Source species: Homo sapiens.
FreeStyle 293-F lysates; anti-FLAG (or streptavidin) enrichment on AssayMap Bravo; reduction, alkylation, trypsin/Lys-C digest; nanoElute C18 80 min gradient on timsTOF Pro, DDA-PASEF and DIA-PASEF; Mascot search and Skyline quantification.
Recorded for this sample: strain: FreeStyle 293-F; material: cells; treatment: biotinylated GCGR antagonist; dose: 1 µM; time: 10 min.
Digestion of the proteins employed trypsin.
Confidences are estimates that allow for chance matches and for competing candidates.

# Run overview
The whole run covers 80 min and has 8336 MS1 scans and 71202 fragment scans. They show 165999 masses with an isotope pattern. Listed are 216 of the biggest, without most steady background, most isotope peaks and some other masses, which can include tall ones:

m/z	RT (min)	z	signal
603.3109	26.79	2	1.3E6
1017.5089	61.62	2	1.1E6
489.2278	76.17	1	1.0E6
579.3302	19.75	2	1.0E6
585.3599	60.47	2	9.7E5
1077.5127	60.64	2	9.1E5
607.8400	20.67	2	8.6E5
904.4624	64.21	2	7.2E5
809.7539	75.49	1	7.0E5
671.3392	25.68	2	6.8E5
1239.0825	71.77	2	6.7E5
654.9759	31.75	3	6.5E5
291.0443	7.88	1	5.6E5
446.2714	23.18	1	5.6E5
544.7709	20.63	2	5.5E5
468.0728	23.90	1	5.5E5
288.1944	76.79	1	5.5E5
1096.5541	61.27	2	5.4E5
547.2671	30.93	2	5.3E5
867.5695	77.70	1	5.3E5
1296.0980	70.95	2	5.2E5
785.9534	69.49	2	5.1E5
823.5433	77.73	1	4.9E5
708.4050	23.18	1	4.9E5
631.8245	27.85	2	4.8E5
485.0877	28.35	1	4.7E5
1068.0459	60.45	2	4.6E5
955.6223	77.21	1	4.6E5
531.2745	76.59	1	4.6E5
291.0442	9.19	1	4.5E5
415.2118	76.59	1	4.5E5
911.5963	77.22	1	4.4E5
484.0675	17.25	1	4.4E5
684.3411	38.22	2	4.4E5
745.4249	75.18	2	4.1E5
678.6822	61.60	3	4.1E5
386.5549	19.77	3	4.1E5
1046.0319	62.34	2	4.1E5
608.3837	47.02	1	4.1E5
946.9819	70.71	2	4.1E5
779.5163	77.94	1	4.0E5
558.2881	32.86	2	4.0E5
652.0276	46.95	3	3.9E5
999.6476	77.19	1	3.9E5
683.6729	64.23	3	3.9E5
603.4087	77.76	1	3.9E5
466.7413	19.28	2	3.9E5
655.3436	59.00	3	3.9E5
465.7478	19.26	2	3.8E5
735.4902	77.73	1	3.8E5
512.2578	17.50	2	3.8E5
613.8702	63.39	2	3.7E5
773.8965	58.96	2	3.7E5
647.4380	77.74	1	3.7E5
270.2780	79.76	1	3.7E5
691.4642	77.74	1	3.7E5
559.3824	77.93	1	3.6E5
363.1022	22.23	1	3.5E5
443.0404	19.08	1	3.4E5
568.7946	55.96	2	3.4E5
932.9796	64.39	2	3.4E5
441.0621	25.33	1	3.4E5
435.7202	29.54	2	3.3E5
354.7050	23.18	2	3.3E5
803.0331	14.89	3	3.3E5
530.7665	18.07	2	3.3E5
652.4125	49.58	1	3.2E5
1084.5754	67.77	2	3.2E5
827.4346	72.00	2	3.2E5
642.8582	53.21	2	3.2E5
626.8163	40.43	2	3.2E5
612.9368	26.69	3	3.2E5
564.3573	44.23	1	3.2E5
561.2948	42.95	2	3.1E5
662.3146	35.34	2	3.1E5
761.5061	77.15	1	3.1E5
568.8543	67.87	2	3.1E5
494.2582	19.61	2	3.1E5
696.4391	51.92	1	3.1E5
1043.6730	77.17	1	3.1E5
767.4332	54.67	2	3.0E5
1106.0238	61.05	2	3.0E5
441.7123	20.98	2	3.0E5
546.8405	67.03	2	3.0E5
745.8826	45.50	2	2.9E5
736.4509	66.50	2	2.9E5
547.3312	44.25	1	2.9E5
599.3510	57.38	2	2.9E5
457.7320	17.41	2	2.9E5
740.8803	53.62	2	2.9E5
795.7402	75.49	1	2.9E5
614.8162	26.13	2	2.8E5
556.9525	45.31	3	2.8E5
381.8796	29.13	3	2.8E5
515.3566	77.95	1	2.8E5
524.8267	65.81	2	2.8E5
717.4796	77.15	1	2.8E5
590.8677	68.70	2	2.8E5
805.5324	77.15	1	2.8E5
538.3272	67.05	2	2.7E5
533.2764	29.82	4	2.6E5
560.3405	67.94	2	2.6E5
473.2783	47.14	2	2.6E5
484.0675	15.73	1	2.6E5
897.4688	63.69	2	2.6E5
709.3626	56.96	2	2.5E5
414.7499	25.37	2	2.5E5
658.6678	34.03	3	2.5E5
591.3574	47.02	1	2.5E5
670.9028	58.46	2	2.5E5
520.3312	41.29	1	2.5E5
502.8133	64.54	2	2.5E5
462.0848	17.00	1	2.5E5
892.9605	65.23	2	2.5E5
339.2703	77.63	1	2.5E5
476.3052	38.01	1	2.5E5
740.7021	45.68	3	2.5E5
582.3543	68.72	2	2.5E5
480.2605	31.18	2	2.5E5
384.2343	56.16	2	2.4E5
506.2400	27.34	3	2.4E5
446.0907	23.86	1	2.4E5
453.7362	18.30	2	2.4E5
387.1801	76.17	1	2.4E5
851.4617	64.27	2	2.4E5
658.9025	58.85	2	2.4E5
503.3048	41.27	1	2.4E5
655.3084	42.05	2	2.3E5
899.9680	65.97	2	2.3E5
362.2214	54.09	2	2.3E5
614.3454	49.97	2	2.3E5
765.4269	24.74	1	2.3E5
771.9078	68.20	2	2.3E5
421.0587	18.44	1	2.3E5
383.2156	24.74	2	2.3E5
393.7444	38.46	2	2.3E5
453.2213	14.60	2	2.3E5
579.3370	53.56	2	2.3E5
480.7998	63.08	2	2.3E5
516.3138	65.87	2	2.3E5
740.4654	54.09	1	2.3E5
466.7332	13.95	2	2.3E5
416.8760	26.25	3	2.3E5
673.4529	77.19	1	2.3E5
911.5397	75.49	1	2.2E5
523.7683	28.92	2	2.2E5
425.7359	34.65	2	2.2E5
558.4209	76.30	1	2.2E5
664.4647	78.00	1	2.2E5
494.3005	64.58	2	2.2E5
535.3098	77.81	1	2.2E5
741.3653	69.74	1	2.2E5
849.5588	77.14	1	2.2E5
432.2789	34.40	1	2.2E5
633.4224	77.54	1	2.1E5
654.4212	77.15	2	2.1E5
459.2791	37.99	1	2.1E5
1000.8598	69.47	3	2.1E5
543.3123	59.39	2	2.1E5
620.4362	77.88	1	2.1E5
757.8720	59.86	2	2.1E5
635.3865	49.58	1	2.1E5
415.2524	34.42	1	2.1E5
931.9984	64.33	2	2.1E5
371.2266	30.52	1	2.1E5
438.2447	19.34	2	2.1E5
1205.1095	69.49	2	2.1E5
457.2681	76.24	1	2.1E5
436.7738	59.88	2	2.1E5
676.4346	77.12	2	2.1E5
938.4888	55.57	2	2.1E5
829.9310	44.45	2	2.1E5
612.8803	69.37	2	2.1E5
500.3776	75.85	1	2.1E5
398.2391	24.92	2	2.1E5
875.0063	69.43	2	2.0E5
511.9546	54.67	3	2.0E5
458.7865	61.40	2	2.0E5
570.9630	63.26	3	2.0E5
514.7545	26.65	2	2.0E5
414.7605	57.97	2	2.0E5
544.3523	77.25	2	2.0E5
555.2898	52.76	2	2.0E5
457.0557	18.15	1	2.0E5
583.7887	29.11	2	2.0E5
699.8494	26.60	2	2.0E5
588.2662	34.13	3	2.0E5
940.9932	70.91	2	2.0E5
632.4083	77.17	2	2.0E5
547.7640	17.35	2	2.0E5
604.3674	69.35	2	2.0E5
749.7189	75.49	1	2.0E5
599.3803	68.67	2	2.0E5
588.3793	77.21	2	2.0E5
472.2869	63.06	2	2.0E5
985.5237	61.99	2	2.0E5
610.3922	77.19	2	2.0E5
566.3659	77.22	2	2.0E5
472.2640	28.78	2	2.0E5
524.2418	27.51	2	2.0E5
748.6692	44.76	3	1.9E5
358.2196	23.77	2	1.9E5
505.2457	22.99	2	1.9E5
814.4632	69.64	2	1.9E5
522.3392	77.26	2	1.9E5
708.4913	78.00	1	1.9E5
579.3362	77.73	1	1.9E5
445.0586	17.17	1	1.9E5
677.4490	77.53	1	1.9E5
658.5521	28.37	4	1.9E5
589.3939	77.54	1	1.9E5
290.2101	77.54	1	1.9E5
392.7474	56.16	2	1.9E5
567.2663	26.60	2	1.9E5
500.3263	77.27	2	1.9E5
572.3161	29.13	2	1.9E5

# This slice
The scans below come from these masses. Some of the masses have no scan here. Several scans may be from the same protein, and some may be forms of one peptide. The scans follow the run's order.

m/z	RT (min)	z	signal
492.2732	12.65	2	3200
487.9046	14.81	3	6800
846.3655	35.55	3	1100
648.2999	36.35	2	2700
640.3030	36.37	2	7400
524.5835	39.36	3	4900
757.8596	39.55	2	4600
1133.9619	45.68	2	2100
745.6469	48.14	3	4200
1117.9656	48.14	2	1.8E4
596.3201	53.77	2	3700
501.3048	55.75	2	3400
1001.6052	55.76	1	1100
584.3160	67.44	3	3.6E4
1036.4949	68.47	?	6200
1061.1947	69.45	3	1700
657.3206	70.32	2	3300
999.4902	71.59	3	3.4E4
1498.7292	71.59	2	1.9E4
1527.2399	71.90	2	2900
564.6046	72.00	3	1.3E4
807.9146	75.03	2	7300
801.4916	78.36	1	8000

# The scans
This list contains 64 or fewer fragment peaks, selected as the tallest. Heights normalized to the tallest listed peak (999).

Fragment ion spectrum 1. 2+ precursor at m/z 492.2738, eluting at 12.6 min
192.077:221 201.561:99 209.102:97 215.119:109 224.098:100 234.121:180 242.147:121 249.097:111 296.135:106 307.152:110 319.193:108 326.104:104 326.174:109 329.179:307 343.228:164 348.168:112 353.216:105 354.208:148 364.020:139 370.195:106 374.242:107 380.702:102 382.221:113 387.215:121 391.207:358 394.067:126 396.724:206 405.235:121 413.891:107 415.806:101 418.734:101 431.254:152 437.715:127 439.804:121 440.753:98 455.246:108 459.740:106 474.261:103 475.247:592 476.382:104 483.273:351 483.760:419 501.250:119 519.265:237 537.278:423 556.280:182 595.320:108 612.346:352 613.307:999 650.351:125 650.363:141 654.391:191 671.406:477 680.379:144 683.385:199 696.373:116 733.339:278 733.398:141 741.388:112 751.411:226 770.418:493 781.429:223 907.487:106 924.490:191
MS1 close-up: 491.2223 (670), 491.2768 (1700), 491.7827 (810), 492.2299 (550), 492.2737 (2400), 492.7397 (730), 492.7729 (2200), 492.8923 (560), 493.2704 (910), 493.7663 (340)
Peaks accounted for:
b6 2+ 307.152
y3-NH3 354.208
precursor-H2O 2+ 483.273
precursor-NH3 2+ 483.760
b5 556.280
y6-NH3 595.320
y6 612.346
b6 613.307
y7 683.385
y8 770.418
Leading candidate: (+57.02)-RSAPSGPVR
Confidence in the match: 85%
Not ruled out: n/a
Source protein: RNA-binding motif protein, X chromosome (RBMX, P38159)

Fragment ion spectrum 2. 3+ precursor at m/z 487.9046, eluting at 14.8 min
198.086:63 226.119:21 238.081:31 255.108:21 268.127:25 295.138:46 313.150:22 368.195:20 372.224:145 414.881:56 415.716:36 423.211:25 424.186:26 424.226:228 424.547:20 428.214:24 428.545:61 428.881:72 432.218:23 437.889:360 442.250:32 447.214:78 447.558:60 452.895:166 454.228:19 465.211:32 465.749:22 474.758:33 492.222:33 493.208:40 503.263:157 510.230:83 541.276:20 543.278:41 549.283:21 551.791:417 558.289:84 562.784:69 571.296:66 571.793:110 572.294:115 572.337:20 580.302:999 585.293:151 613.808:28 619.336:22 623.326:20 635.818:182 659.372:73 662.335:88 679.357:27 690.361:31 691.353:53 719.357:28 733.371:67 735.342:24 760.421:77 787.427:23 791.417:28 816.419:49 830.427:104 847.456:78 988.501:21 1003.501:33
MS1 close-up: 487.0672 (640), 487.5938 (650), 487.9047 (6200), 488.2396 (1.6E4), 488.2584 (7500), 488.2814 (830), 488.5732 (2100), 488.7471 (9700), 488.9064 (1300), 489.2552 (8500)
Peaks accounted for: none made
Leading candidate: not identified

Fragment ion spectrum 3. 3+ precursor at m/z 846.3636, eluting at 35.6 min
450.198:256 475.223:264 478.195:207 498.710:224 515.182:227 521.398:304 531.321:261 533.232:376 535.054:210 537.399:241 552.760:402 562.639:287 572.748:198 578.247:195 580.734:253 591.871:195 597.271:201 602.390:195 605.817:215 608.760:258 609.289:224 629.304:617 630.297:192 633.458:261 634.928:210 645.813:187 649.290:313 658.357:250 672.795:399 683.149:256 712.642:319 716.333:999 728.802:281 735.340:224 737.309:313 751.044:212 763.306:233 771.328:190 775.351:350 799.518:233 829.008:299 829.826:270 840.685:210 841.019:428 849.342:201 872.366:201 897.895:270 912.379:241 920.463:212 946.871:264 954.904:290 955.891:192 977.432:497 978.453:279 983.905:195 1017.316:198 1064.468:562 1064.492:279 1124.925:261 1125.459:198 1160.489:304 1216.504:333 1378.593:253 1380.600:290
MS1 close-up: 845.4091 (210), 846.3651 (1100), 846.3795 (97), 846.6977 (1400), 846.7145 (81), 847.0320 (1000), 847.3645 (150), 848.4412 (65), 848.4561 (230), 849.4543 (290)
Peaks accounted for: none made
Leading candidate: not identified

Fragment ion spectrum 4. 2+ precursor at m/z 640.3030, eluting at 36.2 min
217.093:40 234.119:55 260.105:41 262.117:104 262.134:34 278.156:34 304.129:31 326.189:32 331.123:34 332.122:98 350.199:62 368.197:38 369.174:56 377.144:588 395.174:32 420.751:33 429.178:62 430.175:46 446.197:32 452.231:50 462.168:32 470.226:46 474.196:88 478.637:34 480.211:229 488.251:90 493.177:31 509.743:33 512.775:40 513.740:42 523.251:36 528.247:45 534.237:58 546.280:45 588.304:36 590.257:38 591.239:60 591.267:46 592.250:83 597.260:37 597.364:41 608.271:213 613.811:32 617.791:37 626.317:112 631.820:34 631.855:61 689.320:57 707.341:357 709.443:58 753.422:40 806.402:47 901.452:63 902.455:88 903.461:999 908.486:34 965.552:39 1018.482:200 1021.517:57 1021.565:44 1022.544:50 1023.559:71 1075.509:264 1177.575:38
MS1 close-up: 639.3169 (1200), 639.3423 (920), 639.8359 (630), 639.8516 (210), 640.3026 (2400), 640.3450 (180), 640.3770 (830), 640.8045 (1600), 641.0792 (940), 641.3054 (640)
Peaks accounted for:
a2 234.119
b2 262.117
b3 377.144
y8 2+ 452.231
b4 474.196
y4 480.211
y9 2+ 509.743
y5-H2O 590.257
y5-NH3 591.239
y5 608.271
y6-H2O 689.320
y6 707.341
y7 806.402
y8 903.461
y9 1018.482
Leading candidate: FNDPVVQADM(+15.99)K
Confidence in the match: 99%
Not ruled out: n/a
Source protein: Heat shock 70 kDa protein 1-like (HSPA1L, P34931)

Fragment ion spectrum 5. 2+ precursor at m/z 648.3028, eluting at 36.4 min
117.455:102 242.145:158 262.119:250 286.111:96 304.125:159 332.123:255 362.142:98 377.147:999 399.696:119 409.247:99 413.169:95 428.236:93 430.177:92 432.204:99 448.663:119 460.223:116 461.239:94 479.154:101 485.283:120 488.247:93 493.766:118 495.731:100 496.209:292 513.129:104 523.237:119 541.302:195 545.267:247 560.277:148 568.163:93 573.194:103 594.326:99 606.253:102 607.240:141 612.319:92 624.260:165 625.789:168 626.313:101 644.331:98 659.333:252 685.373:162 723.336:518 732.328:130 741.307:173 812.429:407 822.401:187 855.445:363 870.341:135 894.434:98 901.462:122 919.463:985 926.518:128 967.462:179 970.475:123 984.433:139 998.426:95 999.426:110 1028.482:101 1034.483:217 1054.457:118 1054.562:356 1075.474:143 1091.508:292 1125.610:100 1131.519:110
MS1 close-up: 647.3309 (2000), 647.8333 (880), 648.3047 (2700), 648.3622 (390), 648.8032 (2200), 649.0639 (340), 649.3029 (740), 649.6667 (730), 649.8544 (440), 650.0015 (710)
Against scan 4, the neutral mass is about 16.00 Da heavier. The peaks in common include scan 4's b2 and b3. Moved by the same mass: scan 4's y4 to 496.209, y5 to 624.260, y6 to 723.336, y7 to 822.401, y8 to 919.463.
Peaks accounted for:
b2 262.119
y5-NH3 2+ 304.125
b3 377.147
y4 496.209
y5-H2O 606.253
y5-NH3 607.240
y5 624.260
y6 723.336
y7 822.401
y8 919.463
y9 1034.483
Leading candidate: FNDPVVQADM(+31.99)K
Confidence in the match: 90%
Not ruled out: n/a
Source protein: Heat shock 70 kDa protein 1-like (HSPA1L, P34931)

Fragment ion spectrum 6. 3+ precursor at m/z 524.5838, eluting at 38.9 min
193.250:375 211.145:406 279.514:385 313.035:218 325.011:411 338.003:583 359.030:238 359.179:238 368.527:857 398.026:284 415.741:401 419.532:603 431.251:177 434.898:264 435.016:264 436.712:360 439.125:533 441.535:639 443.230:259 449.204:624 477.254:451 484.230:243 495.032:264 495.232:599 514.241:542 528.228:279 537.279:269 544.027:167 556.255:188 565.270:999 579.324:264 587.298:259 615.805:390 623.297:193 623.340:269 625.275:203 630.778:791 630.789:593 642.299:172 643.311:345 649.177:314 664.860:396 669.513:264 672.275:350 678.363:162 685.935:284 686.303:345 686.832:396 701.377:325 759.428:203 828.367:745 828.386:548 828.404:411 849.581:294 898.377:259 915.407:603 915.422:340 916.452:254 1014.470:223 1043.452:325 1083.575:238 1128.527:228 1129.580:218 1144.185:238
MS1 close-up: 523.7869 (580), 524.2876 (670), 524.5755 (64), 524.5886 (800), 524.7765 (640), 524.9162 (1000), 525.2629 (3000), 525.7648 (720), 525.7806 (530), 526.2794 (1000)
Peaks accounted for:
y7-H2O 2+ 449.204
y3 484.230
y9-NH3 2+ 556.255
y5-NH3 625.275
y5 642.299
y11 2+ 686.832
y6 828.367
y7-NH3 898.377
y7 915.407
y8 1014.470
y9 1128.527
Leading candidate: AQIMNVSWSADH(+57.02)R
Confidence in the match: 60%
Not ruled out: AQIMNVSWSAD(+57.02)HR, 15%
Too few site-determining ions to place the modification firmly.
Source protein: Lipoamide acyltransferase component of branched-chain alpha-keto acid dehydrogenase complex, mitochondrial (DBT, P11182), if the peptide is right

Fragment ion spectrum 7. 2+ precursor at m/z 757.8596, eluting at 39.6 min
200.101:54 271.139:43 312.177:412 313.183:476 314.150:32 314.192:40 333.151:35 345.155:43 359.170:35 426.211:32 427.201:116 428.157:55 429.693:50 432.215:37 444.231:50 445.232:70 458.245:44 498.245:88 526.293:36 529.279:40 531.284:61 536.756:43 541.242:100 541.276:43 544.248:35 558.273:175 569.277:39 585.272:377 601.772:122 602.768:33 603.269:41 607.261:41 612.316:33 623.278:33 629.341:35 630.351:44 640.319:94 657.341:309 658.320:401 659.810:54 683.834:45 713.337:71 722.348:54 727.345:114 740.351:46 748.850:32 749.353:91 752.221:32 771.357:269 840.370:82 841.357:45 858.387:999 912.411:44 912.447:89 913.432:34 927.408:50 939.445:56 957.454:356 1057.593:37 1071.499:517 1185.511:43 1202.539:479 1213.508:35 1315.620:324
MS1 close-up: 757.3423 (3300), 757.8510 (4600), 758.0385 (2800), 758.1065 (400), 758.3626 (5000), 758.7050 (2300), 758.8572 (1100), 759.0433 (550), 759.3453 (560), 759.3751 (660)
Peaks accounted for:
b2 200.101
y2 312.177
b3 313.183
int WSA 345.155
b4-H2O 426.211
y3 427.201
y7 2+ 429.693
b4 444.231
int IMNV 458.245
y4 498.245
b5-NH3 541.242
b5 558.273
y5 585.272
y10 2+ 601.772
a6 629.341
b6-NH3 640.319
b6 657.341
y11 2+ 658.320
y12-H2O 2+ 713.337
y12 2+ 722.348
b7-NH3 727.345
precursor-H2O 2+ 748.850
precursor-NH3 2+ 749.353
y6 771.357
y7-H2O 840.370
y7-NH3 841.357
y7 858.387
b8-H2O 912.447
b8-NH3 913.432
y8-H2O 939.445
y8 957.454
y9 1071.499
y10-NH3 1185.511
y10 1202.539
y11 1315.620
Leading candidate: AQIMNVSWSADHR
Confidence in the match: 99%
Not ruled out: n/a
Source protein: Lipoamide acyltransferase component of branched-chain alpha-keto acid dehydrogenase complex, mitochondrial (DBT, P11182)

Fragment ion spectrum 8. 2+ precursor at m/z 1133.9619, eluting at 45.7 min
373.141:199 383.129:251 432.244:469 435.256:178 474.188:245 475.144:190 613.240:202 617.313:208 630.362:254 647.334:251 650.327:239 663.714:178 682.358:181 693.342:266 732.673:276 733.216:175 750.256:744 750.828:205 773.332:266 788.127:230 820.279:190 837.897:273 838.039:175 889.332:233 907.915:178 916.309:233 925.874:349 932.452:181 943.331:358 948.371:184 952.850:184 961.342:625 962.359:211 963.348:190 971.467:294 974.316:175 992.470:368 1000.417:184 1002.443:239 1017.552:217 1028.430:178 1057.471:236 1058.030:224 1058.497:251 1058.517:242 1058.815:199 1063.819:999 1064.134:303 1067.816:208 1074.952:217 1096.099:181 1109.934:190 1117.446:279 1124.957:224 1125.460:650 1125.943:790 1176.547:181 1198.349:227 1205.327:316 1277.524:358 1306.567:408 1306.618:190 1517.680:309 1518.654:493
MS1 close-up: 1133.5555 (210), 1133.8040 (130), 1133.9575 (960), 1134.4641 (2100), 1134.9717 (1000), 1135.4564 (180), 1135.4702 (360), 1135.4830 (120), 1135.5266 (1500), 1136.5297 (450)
Peaks accounted for:
y3 432.244
y5 693.342
b6-NH3 733.216
b6 750.256
y13-NH3 2+ 750.828
b8-H2O 943.331
b8 961.342
y8 992.470
precursor-H2O 2+ 1124.957
precursor-NH3 2+ 1125.460
y11 1306.567
y13 1517.680
Leading candidate: AGDW(+31.99)QC(+57.02)PNPGC(+57.02)GNQNFAWR
Confidence in the match: 35%
Not ruled out: n/a
Source protein: RNA-binding protein EWS (EWSR1, Q01844), if the peptide is right

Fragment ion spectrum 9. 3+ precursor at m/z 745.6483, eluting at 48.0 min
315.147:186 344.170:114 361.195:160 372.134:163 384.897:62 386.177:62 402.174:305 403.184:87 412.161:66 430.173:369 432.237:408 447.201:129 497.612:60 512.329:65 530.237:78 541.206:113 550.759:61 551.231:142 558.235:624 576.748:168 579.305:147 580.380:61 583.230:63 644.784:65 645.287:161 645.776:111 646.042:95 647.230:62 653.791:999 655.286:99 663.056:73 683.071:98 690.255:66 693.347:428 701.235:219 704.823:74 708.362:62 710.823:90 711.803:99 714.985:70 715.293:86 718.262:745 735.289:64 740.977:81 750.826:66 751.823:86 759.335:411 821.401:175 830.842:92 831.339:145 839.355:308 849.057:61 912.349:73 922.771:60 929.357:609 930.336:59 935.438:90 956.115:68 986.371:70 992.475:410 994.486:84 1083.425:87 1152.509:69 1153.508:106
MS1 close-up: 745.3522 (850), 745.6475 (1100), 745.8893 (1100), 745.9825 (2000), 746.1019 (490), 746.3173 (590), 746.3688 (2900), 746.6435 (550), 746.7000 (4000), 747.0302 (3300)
Peaks accounted for:
int WQ 315.147
y2-NH3 344.170
y2 361.195
int C(+57.02)PN 372.134
a4 402.174
b4-H2O 412.161
b4 430.173
y3 432.237
a5 530.237
b5-NH3 541.206
b5 558.235
y9 2+ 576.748
y4 579.305
int PNPGC(+57.02)G 583.230
y11-NH3 2+ 645.287
y11 2+ 653.791
y5 693.347
b6-NH3 701.235
y12 2+ 710.823
b6 718.262
y13-NH3 2+ 750.826
y13 2+ 759.335
y6 821.401
y14-NH3 2+ 830.842
y14-NH3 2+ iso1 831.339
y14 2+ 839.355
b8-NH3 912.349
b8 929.357
y7 935.438
y8 992.475
b10 1083.425
y9 1152.509
Leading candidate: AGDWQC(+57.02)PNPGC(+57.02)GNQNFAWR
Confidence in the match: 99%
Not ruled out: n/a
Source protein: RNA-binding protein EWS (EWSR1, Q01844)

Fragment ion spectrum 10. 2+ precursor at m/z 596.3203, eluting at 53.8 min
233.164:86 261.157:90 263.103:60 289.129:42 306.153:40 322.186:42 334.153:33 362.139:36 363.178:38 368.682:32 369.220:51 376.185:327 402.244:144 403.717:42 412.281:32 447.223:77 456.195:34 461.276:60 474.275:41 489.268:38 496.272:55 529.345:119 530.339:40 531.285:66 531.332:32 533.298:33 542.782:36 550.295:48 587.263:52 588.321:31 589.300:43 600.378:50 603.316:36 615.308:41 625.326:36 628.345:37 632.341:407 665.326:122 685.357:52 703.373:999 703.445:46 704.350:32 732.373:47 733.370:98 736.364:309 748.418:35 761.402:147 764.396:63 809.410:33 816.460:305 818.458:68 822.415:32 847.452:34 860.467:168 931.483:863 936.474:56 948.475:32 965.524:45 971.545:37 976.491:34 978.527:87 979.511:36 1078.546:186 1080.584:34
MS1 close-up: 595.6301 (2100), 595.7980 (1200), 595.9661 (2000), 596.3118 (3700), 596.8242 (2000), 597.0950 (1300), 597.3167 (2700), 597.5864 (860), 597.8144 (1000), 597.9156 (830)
Peaks accounted for:
a2 233.164
b2 261.157
int FD 263.103
b3 376.185
y3 402.244
int FDIA 447.223
a4 461.276
b4 489.268
y4 531.285
y5-NH3 615.308
y5 632.341
y6-H2O 685.357
y6 703.373
y7 816.460
y8 931.483
y9 1078.546
Leading candidate: IFDIATELNR
Confidence in the match: 99%
Not ruled out: n/a
Source protein: Lipoamide acyltransferase component of branched-chain alpha-keto acid dehydrogenase complex, mitochondrial (DBT, P11182)

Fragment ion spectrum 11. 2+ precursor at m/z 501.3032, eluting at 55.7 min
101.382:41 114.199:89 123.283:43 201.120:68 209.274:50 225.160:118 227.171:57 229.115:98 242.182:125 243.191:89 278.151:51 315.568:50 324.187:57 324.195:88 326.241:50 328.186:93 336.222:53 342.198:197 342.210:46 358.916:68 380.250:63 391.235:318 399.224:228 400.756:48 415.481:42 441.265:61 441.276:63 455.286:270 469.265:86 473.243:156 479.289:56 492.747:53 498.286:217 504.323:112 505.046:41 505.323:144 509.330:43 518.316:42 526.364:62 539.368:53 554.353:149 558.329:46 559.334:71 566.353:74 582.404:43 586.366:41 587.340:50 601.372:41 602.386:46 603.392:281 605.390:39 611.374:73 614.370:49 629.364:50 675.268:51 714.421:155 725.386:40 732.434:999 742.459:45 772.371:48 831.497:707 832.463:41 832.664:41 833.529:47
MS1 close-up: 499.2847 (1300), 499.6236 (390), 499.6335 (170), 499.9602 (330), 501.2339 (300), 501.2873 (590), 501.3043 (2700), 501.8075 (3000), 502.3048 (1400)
Peaks accounted for:
int VE 229.115
a2 242.182
y2 278.151
int VLL 326.241
int VEV 328.186
int EVL 342.198
y3 391.235
b3 399.224
int EVLL 455.286
b4 498.286
y4 504.323
y5-NH3 586.366
y5 603.392
b5 611.374
y6-H2O 714.421
y6 732.434
y7 831.497
Leading candidate: (+57.02)-IVEVLLMK
Confidence in the match: 90%
Not ruled out: n/a
Source protein: RNA-binding motif protein, X chromosome (RBMX, P38159) (or a close relative)

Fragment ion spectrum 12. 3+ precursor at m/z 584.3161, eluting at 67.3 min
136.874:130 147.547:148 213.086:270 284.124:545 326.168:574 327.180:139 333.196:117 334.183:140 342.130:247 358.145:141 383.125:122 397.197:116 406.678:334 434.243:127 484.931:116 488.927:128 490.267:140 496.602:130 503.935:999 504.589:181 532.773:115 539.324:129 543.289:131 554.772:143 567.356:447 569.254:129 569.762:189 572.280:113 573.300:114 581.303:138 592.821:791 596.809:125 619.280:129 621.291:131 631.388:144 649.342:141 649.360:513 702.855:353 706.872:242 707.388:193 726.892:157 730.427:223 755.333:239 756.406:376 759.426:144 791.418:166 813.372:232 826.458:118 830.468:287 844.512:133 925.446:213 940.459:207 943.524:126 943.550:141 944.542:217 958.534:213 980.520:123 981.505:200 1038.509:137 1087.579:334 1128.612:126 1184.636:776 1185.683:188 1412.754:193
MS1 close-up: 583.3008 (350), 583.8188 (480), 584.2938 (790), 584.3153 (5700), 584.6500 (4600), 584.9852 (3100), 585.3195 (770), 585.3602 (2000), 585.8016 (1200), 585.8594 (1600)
Peaks accounted for:
int APD 284.124
int PED 342.130
y12 3+ 503.935
y4 567.356
y9 2+ 592.821
y10 2+ 649.360
y11 2+ 706.872
y5 730.427
y7 958.534
y8 1087.579
y9 1184.636
y11 1412.754
Leading candidate: GLAPDLPEDLYH(+57.02)LIK
Confidence in the match: 65%
Not ruled out: n/a
Source protein: Small ribosomal subunit protein uS15 (RPS13, P62277), if the peptide is right

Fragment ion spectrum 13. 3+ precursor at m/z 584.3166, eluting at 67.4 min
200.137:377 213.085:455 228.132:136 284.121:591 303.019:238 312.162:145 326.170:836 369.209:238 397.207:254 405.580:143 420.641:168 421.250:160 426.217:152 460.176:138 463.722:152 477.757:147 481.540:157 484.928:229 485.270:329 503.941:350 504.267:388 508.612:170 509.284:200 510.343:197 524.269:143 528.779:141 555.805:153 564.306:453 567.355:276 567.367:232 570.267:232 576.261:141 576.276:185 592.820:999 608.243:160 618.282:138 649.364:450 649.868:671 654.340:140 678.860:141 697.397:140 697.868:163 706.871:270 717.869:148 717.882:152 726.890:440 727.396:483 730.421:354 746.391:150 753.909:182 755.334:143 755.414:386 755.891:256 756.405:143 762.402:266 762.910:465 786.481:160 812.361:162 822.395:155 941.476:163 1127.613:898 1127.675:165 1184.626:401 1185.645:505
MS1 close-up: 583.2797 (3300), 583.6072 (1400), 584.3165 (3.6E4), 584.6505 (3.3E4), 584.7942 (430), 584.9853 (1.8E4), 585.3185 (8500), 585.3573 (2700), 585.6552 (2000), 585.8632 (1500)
Peaks accounted for: none made
Leading candidate: no peptide assigned

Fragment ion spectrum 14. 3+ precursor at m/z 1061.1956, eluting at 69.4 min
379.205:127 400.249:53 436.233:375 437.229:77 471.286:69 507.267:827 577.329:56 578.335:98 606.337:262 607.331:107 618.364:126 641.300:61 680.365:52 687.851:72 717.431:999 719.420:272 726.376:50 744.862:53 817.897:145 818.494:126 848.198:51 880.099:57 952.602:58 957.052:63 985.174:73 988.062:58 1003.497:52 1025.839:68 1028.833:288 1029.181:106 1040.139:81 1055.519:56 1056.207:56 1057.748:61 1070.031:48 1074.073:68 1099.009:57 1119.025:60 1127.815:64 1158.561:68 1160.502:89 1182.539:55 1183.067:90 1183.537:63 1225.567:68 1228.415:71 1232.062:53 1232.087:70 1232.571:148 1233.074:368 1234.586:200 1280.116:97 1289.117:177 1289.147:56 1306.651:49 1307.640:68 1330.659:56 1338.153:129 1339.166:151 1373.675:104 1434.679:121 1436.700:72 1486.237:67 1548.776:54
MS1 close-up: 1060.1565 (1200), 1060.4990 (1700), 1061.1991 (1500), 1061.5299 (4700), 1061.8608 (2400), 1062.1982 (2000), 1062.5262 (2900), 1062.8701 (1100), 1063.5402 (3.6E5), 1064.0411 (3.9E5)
Peaks accounted for:
y3 379.205
b3 400.249
y4 436.233
b4 471.286
y5 507.267
y6 606.337
b5 618.364
b6 717.431
y7 719.420
b14 2+ 817.897
y8 818.494
b17 2+ 1003.497
precursor-NH3 3+ 1055.519
y19 2+ 1070.031
y20-NH3 2+ 1119.025
b20 2+ 1182.539
b21 2+ 1232.087
y22 2+ 1233.074
b22-NH3 2+ 1280.116
b23 2+ 1338.153
b12 1373.675
y13 1434.679
Leading candidate: (+57.02)-KITAFVPNDGC(+57.02)LNFIEENDEVLVAGFGR
Confidence in the match: 45%
Not ruled out: K(+57.02)ITAFVPNDGC(+57.02)LNFIEENDEVLVAGFGR, 5%
Too few site-determining ions to place the modification firmly.
Source protein: Small ribosomal subunit protein uS12 (RPS23, P62266), if the peptide is right

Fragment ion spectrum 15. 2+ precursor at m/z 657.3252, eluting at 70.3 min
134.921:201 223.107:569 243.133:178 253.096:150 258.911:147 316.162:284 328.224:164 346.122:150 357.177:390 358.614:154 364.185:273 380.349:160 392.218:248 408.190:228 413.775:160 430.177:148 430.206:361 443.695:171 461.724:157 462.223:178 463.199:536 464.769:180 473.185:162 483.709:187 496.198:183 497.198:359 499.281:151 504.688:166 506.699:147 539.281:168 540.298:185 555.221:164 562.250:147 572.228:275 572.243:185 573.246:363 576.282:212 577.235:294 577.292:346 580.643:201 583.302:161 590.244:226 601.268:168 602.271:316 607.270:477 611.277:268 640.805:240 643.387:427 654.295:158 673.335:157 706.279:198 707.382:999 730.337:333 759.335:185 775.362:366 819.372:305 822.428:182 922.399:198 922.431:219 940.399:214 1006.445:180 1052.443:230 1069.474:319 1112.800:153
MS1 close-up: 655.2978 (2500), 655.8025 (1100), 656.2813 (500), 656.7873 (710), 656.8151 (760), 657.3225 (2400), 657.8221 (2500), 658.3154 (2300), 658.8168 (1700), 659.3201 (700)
Peaks accounted for:
a2 223.107
int PAF 316.162
y3-CH4SO 328.224
int LEN 357.177
b3 364.185
y3 392.218
int NPAF 430.206
int PAFM(+15.99) 463.199
y4 539.281
int PAFM(+15.99)L 576.282
b5-NH3 590.244
b5 607.270
y6 707.382
b7 775.362
b8 922.431
b9-NH3 1052.443
b9 1069.474
Leading candidate: SYLENPAFM(+15.99)LL
Confidence in the match: 98%
Not ruled out: n/a
Source protein: Lipoamide acyltransferase component of branched-chain alpha-keto acid dehydrogenase complex, mitochondrial (DBT, P11182)

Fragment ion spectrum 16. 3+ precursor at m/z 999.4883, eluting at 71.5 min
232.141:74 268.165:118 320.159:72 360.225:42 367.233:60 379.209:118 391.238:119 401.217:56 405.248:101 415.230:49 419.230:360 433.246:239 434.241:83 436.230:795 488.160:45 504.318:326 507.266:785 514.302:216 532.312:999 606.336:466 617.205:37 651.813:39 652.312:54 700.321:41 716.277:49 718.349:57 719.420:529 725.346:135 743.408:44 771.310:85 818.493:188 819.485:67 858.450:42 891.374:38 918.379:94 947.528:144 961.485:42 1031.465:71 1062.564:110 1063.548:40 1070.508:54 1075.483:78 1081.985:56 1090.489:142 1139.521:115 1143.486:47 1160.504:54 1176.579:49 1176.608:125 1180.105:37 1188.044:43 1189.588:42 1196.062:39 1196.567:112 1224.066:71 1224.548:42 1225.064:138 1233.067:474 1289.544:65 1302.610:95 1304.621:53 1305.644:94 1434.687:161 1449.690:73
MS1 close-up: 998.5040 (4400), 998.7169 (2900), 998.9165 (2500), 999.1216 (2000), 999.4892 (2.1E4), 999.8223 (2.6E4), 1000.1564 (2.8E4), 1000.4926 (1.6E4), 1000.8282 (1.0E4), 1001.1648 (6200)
Peaks accounted for:
y2 232.141
b3-H2O 268.165
int TAF 320.159
y3 379.209
a4 405.248
b4-H2O 415.230
int TAFV 419.230
b4 433.246
y4 436.230
int EEND 488.160
a5 504.318
y5 507.266
b5-H2O 514.302
b5 532.312
y6 606.336
y7 719.420
b7 743.408
y8 818.493
b8 858.450
y9 947.528
y17 2+ 961.485
y10 1062.564
b10 1075.483
y11 1176.608
y22-H2O 2+ 1224.066
y22-NH3 2+ 1224.548
y22 2+ 1233.067
b12 1302.610
y12 1305.644
y13 1434.687
b13 1449.690
Leading candidate: ITAFVPNDGC(+57.02)LNFIEENDEVLVAGFGR
Confidence in the match: 99%
Not ruled out: n/a
Source protein: Small ribosomal subunit protein uS12 (RPS23, P62266)

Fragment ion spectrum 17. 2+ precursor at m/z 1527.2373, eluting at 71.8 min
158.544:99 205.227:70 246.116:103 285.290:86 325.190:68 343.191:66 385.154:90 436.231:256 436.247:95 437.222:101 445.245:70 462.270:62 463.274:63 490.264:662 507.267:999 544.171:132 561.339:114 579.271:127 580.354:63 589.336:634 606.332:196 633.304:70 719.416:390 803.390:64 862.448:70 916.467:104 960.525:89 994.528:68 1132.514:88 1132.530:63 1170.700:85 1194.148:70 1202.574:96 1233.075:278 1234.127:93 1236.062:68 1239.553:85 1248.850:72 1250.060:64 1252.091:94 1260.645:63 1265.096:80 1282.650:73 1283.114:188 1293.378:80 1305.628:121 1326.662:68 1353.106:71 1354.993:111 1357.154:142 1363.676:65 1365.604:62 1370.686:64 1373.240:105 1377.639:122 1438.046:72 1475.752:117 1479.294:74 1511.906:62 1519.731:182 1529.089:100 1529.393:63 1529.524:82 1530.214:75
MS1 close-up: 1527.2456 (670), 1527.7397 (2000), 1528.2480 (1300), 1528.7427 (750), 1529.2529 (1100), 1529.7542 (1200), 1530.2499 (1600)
Peaks accounted for:
b3-H2O 325.190
b3 343.191
y4 436.231
a4 462.270
b4 490.264
y5 507.267
a5 561.339
b5 589.336
y6 606.332
y7 719.416
b10 1132.514
y22 2+ 1233.075
y12 1305.628
Leading candidate: (+57.02)-ITAFVPNDGC(+57.02)LNFIEENDEVLVAGFGR
Confidence in the match: 40%
Not ruled out: n/a
Source protein: Small ribosomal subunit protein uS12 (RPS23, P62266), if the peptide is right

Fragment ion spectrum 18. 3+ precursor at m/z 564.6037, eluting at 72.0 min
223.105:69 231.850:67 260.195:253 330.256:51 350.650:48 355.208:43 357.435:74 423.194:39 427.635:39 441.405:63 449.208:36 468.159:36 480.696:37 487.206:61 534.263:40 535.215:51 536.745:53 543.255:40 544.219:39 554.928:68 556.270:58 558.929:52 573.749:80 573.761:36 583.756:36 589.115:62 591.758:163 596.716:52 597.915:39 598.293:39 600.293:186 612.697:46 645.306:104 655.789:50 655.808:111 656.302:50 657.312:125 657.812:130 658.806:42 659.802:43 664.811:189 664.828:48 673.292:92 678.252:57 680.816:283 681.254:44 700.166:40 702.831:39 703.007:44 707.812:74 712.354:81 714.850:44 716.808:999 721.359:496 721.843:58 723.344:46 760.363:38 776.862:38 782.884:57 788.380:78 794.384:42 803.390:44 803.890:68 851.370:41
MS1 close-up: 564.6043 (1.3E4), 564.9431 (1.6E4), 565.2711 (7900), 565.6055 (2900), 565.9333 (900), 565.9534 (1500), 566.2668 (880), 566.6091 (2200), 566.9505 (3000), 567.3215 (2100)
Peaks accounted for: none made
Leading candidate: no reliable match

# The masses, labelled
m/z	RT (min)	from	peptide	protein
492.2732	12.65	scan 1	(+57.02)-RSAPSGPVR	RBMX
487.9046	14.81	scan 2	unlabelled	-
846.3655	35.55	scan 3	unlabelled	-
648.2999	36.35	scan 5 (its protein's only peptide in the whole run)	FNDPVVQADM(+31.99)K	HSPA1L (rests on one peptide)
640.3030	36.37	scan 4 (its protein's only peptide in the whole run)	FNDPVVQADM(+15.99)K	HSPA1L (rests on one peptide)
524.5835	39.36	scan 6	AQIMNVSWSADH(+57.02)R (uncertain)	DBT, if the peptide is right
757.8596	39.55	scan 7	AQIMNVSWSADHR	DBT
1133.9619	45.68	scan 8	AGDW(+31.99)QC(+57.02)PNPGC(+57.02)GNQNFAWR (only a guess)	EWSR1, if the peptide is right
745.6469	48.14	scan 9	AGDWQC(+57.02)PNPGC(+57.02)GNQNFAWR	EWSR1
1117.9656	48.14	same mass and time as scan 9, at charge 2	AGDWQC(+57.02)PNPGC(+57.02)GNQNFAWR	EWSR1
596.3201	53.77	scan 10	IFDIATELNR	DBT
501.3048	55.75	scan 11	(+57.02)-IVEVLLMK	RBMX (or a close relative)
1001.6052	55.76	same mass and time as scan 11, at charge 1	(+57.02)-IVEVLLMK	RBMX (or a close relative)
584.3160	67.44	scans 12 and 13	GLAPDLPEDLYH(+57.02)LIK (uncertain)	RPS13, if the peptide is right
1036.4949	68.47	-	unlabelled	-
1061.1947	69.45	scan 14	(+57.02)-KITAFVPNDGC(+57.02)LNFIEENDEVLVAGFGR (only a guess)	RPS23, if the peptide is right
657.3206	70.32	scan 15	SYLENPAFM(+15.99)LL	DBT
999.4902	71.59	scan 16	ITAFVPNDGC(+57.02)LNFIEENDEVLVAGFGR	RPS23
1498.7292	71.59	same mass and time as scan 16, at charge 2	ITAFVPNDGC(+57.02)LNFIEENDEVLVAGFGR	RPS23
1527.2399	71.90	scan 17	(+57.02)-ITAFVPNDGC(+57.02)LNFIEENDEVLVAGFGR (only a guess)	RPS23, if the peptide is right
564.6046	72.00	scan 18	unlabelled	-
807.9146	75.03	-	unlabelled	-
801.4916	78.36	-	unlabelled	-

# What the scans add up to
- Scans 1 and 11: 2 peptides of RNA-binding motif protein, X chromosome (RBMX, P38159). These scans cover residues 34-41 and 164-172 of its 391 residues. 1 of the peptides could also come from a close relative.
- Scans 7, 10 and 15: 3 peptides of Lipoamide acyltransferase component of branched-chain alpha-keto acid dehydrogenase complex, mitochondrial (DBT, P11182). These scans cover residues 367-376, 441-453 and 469-479 of its 482 residues. Scan 6 may belong here too.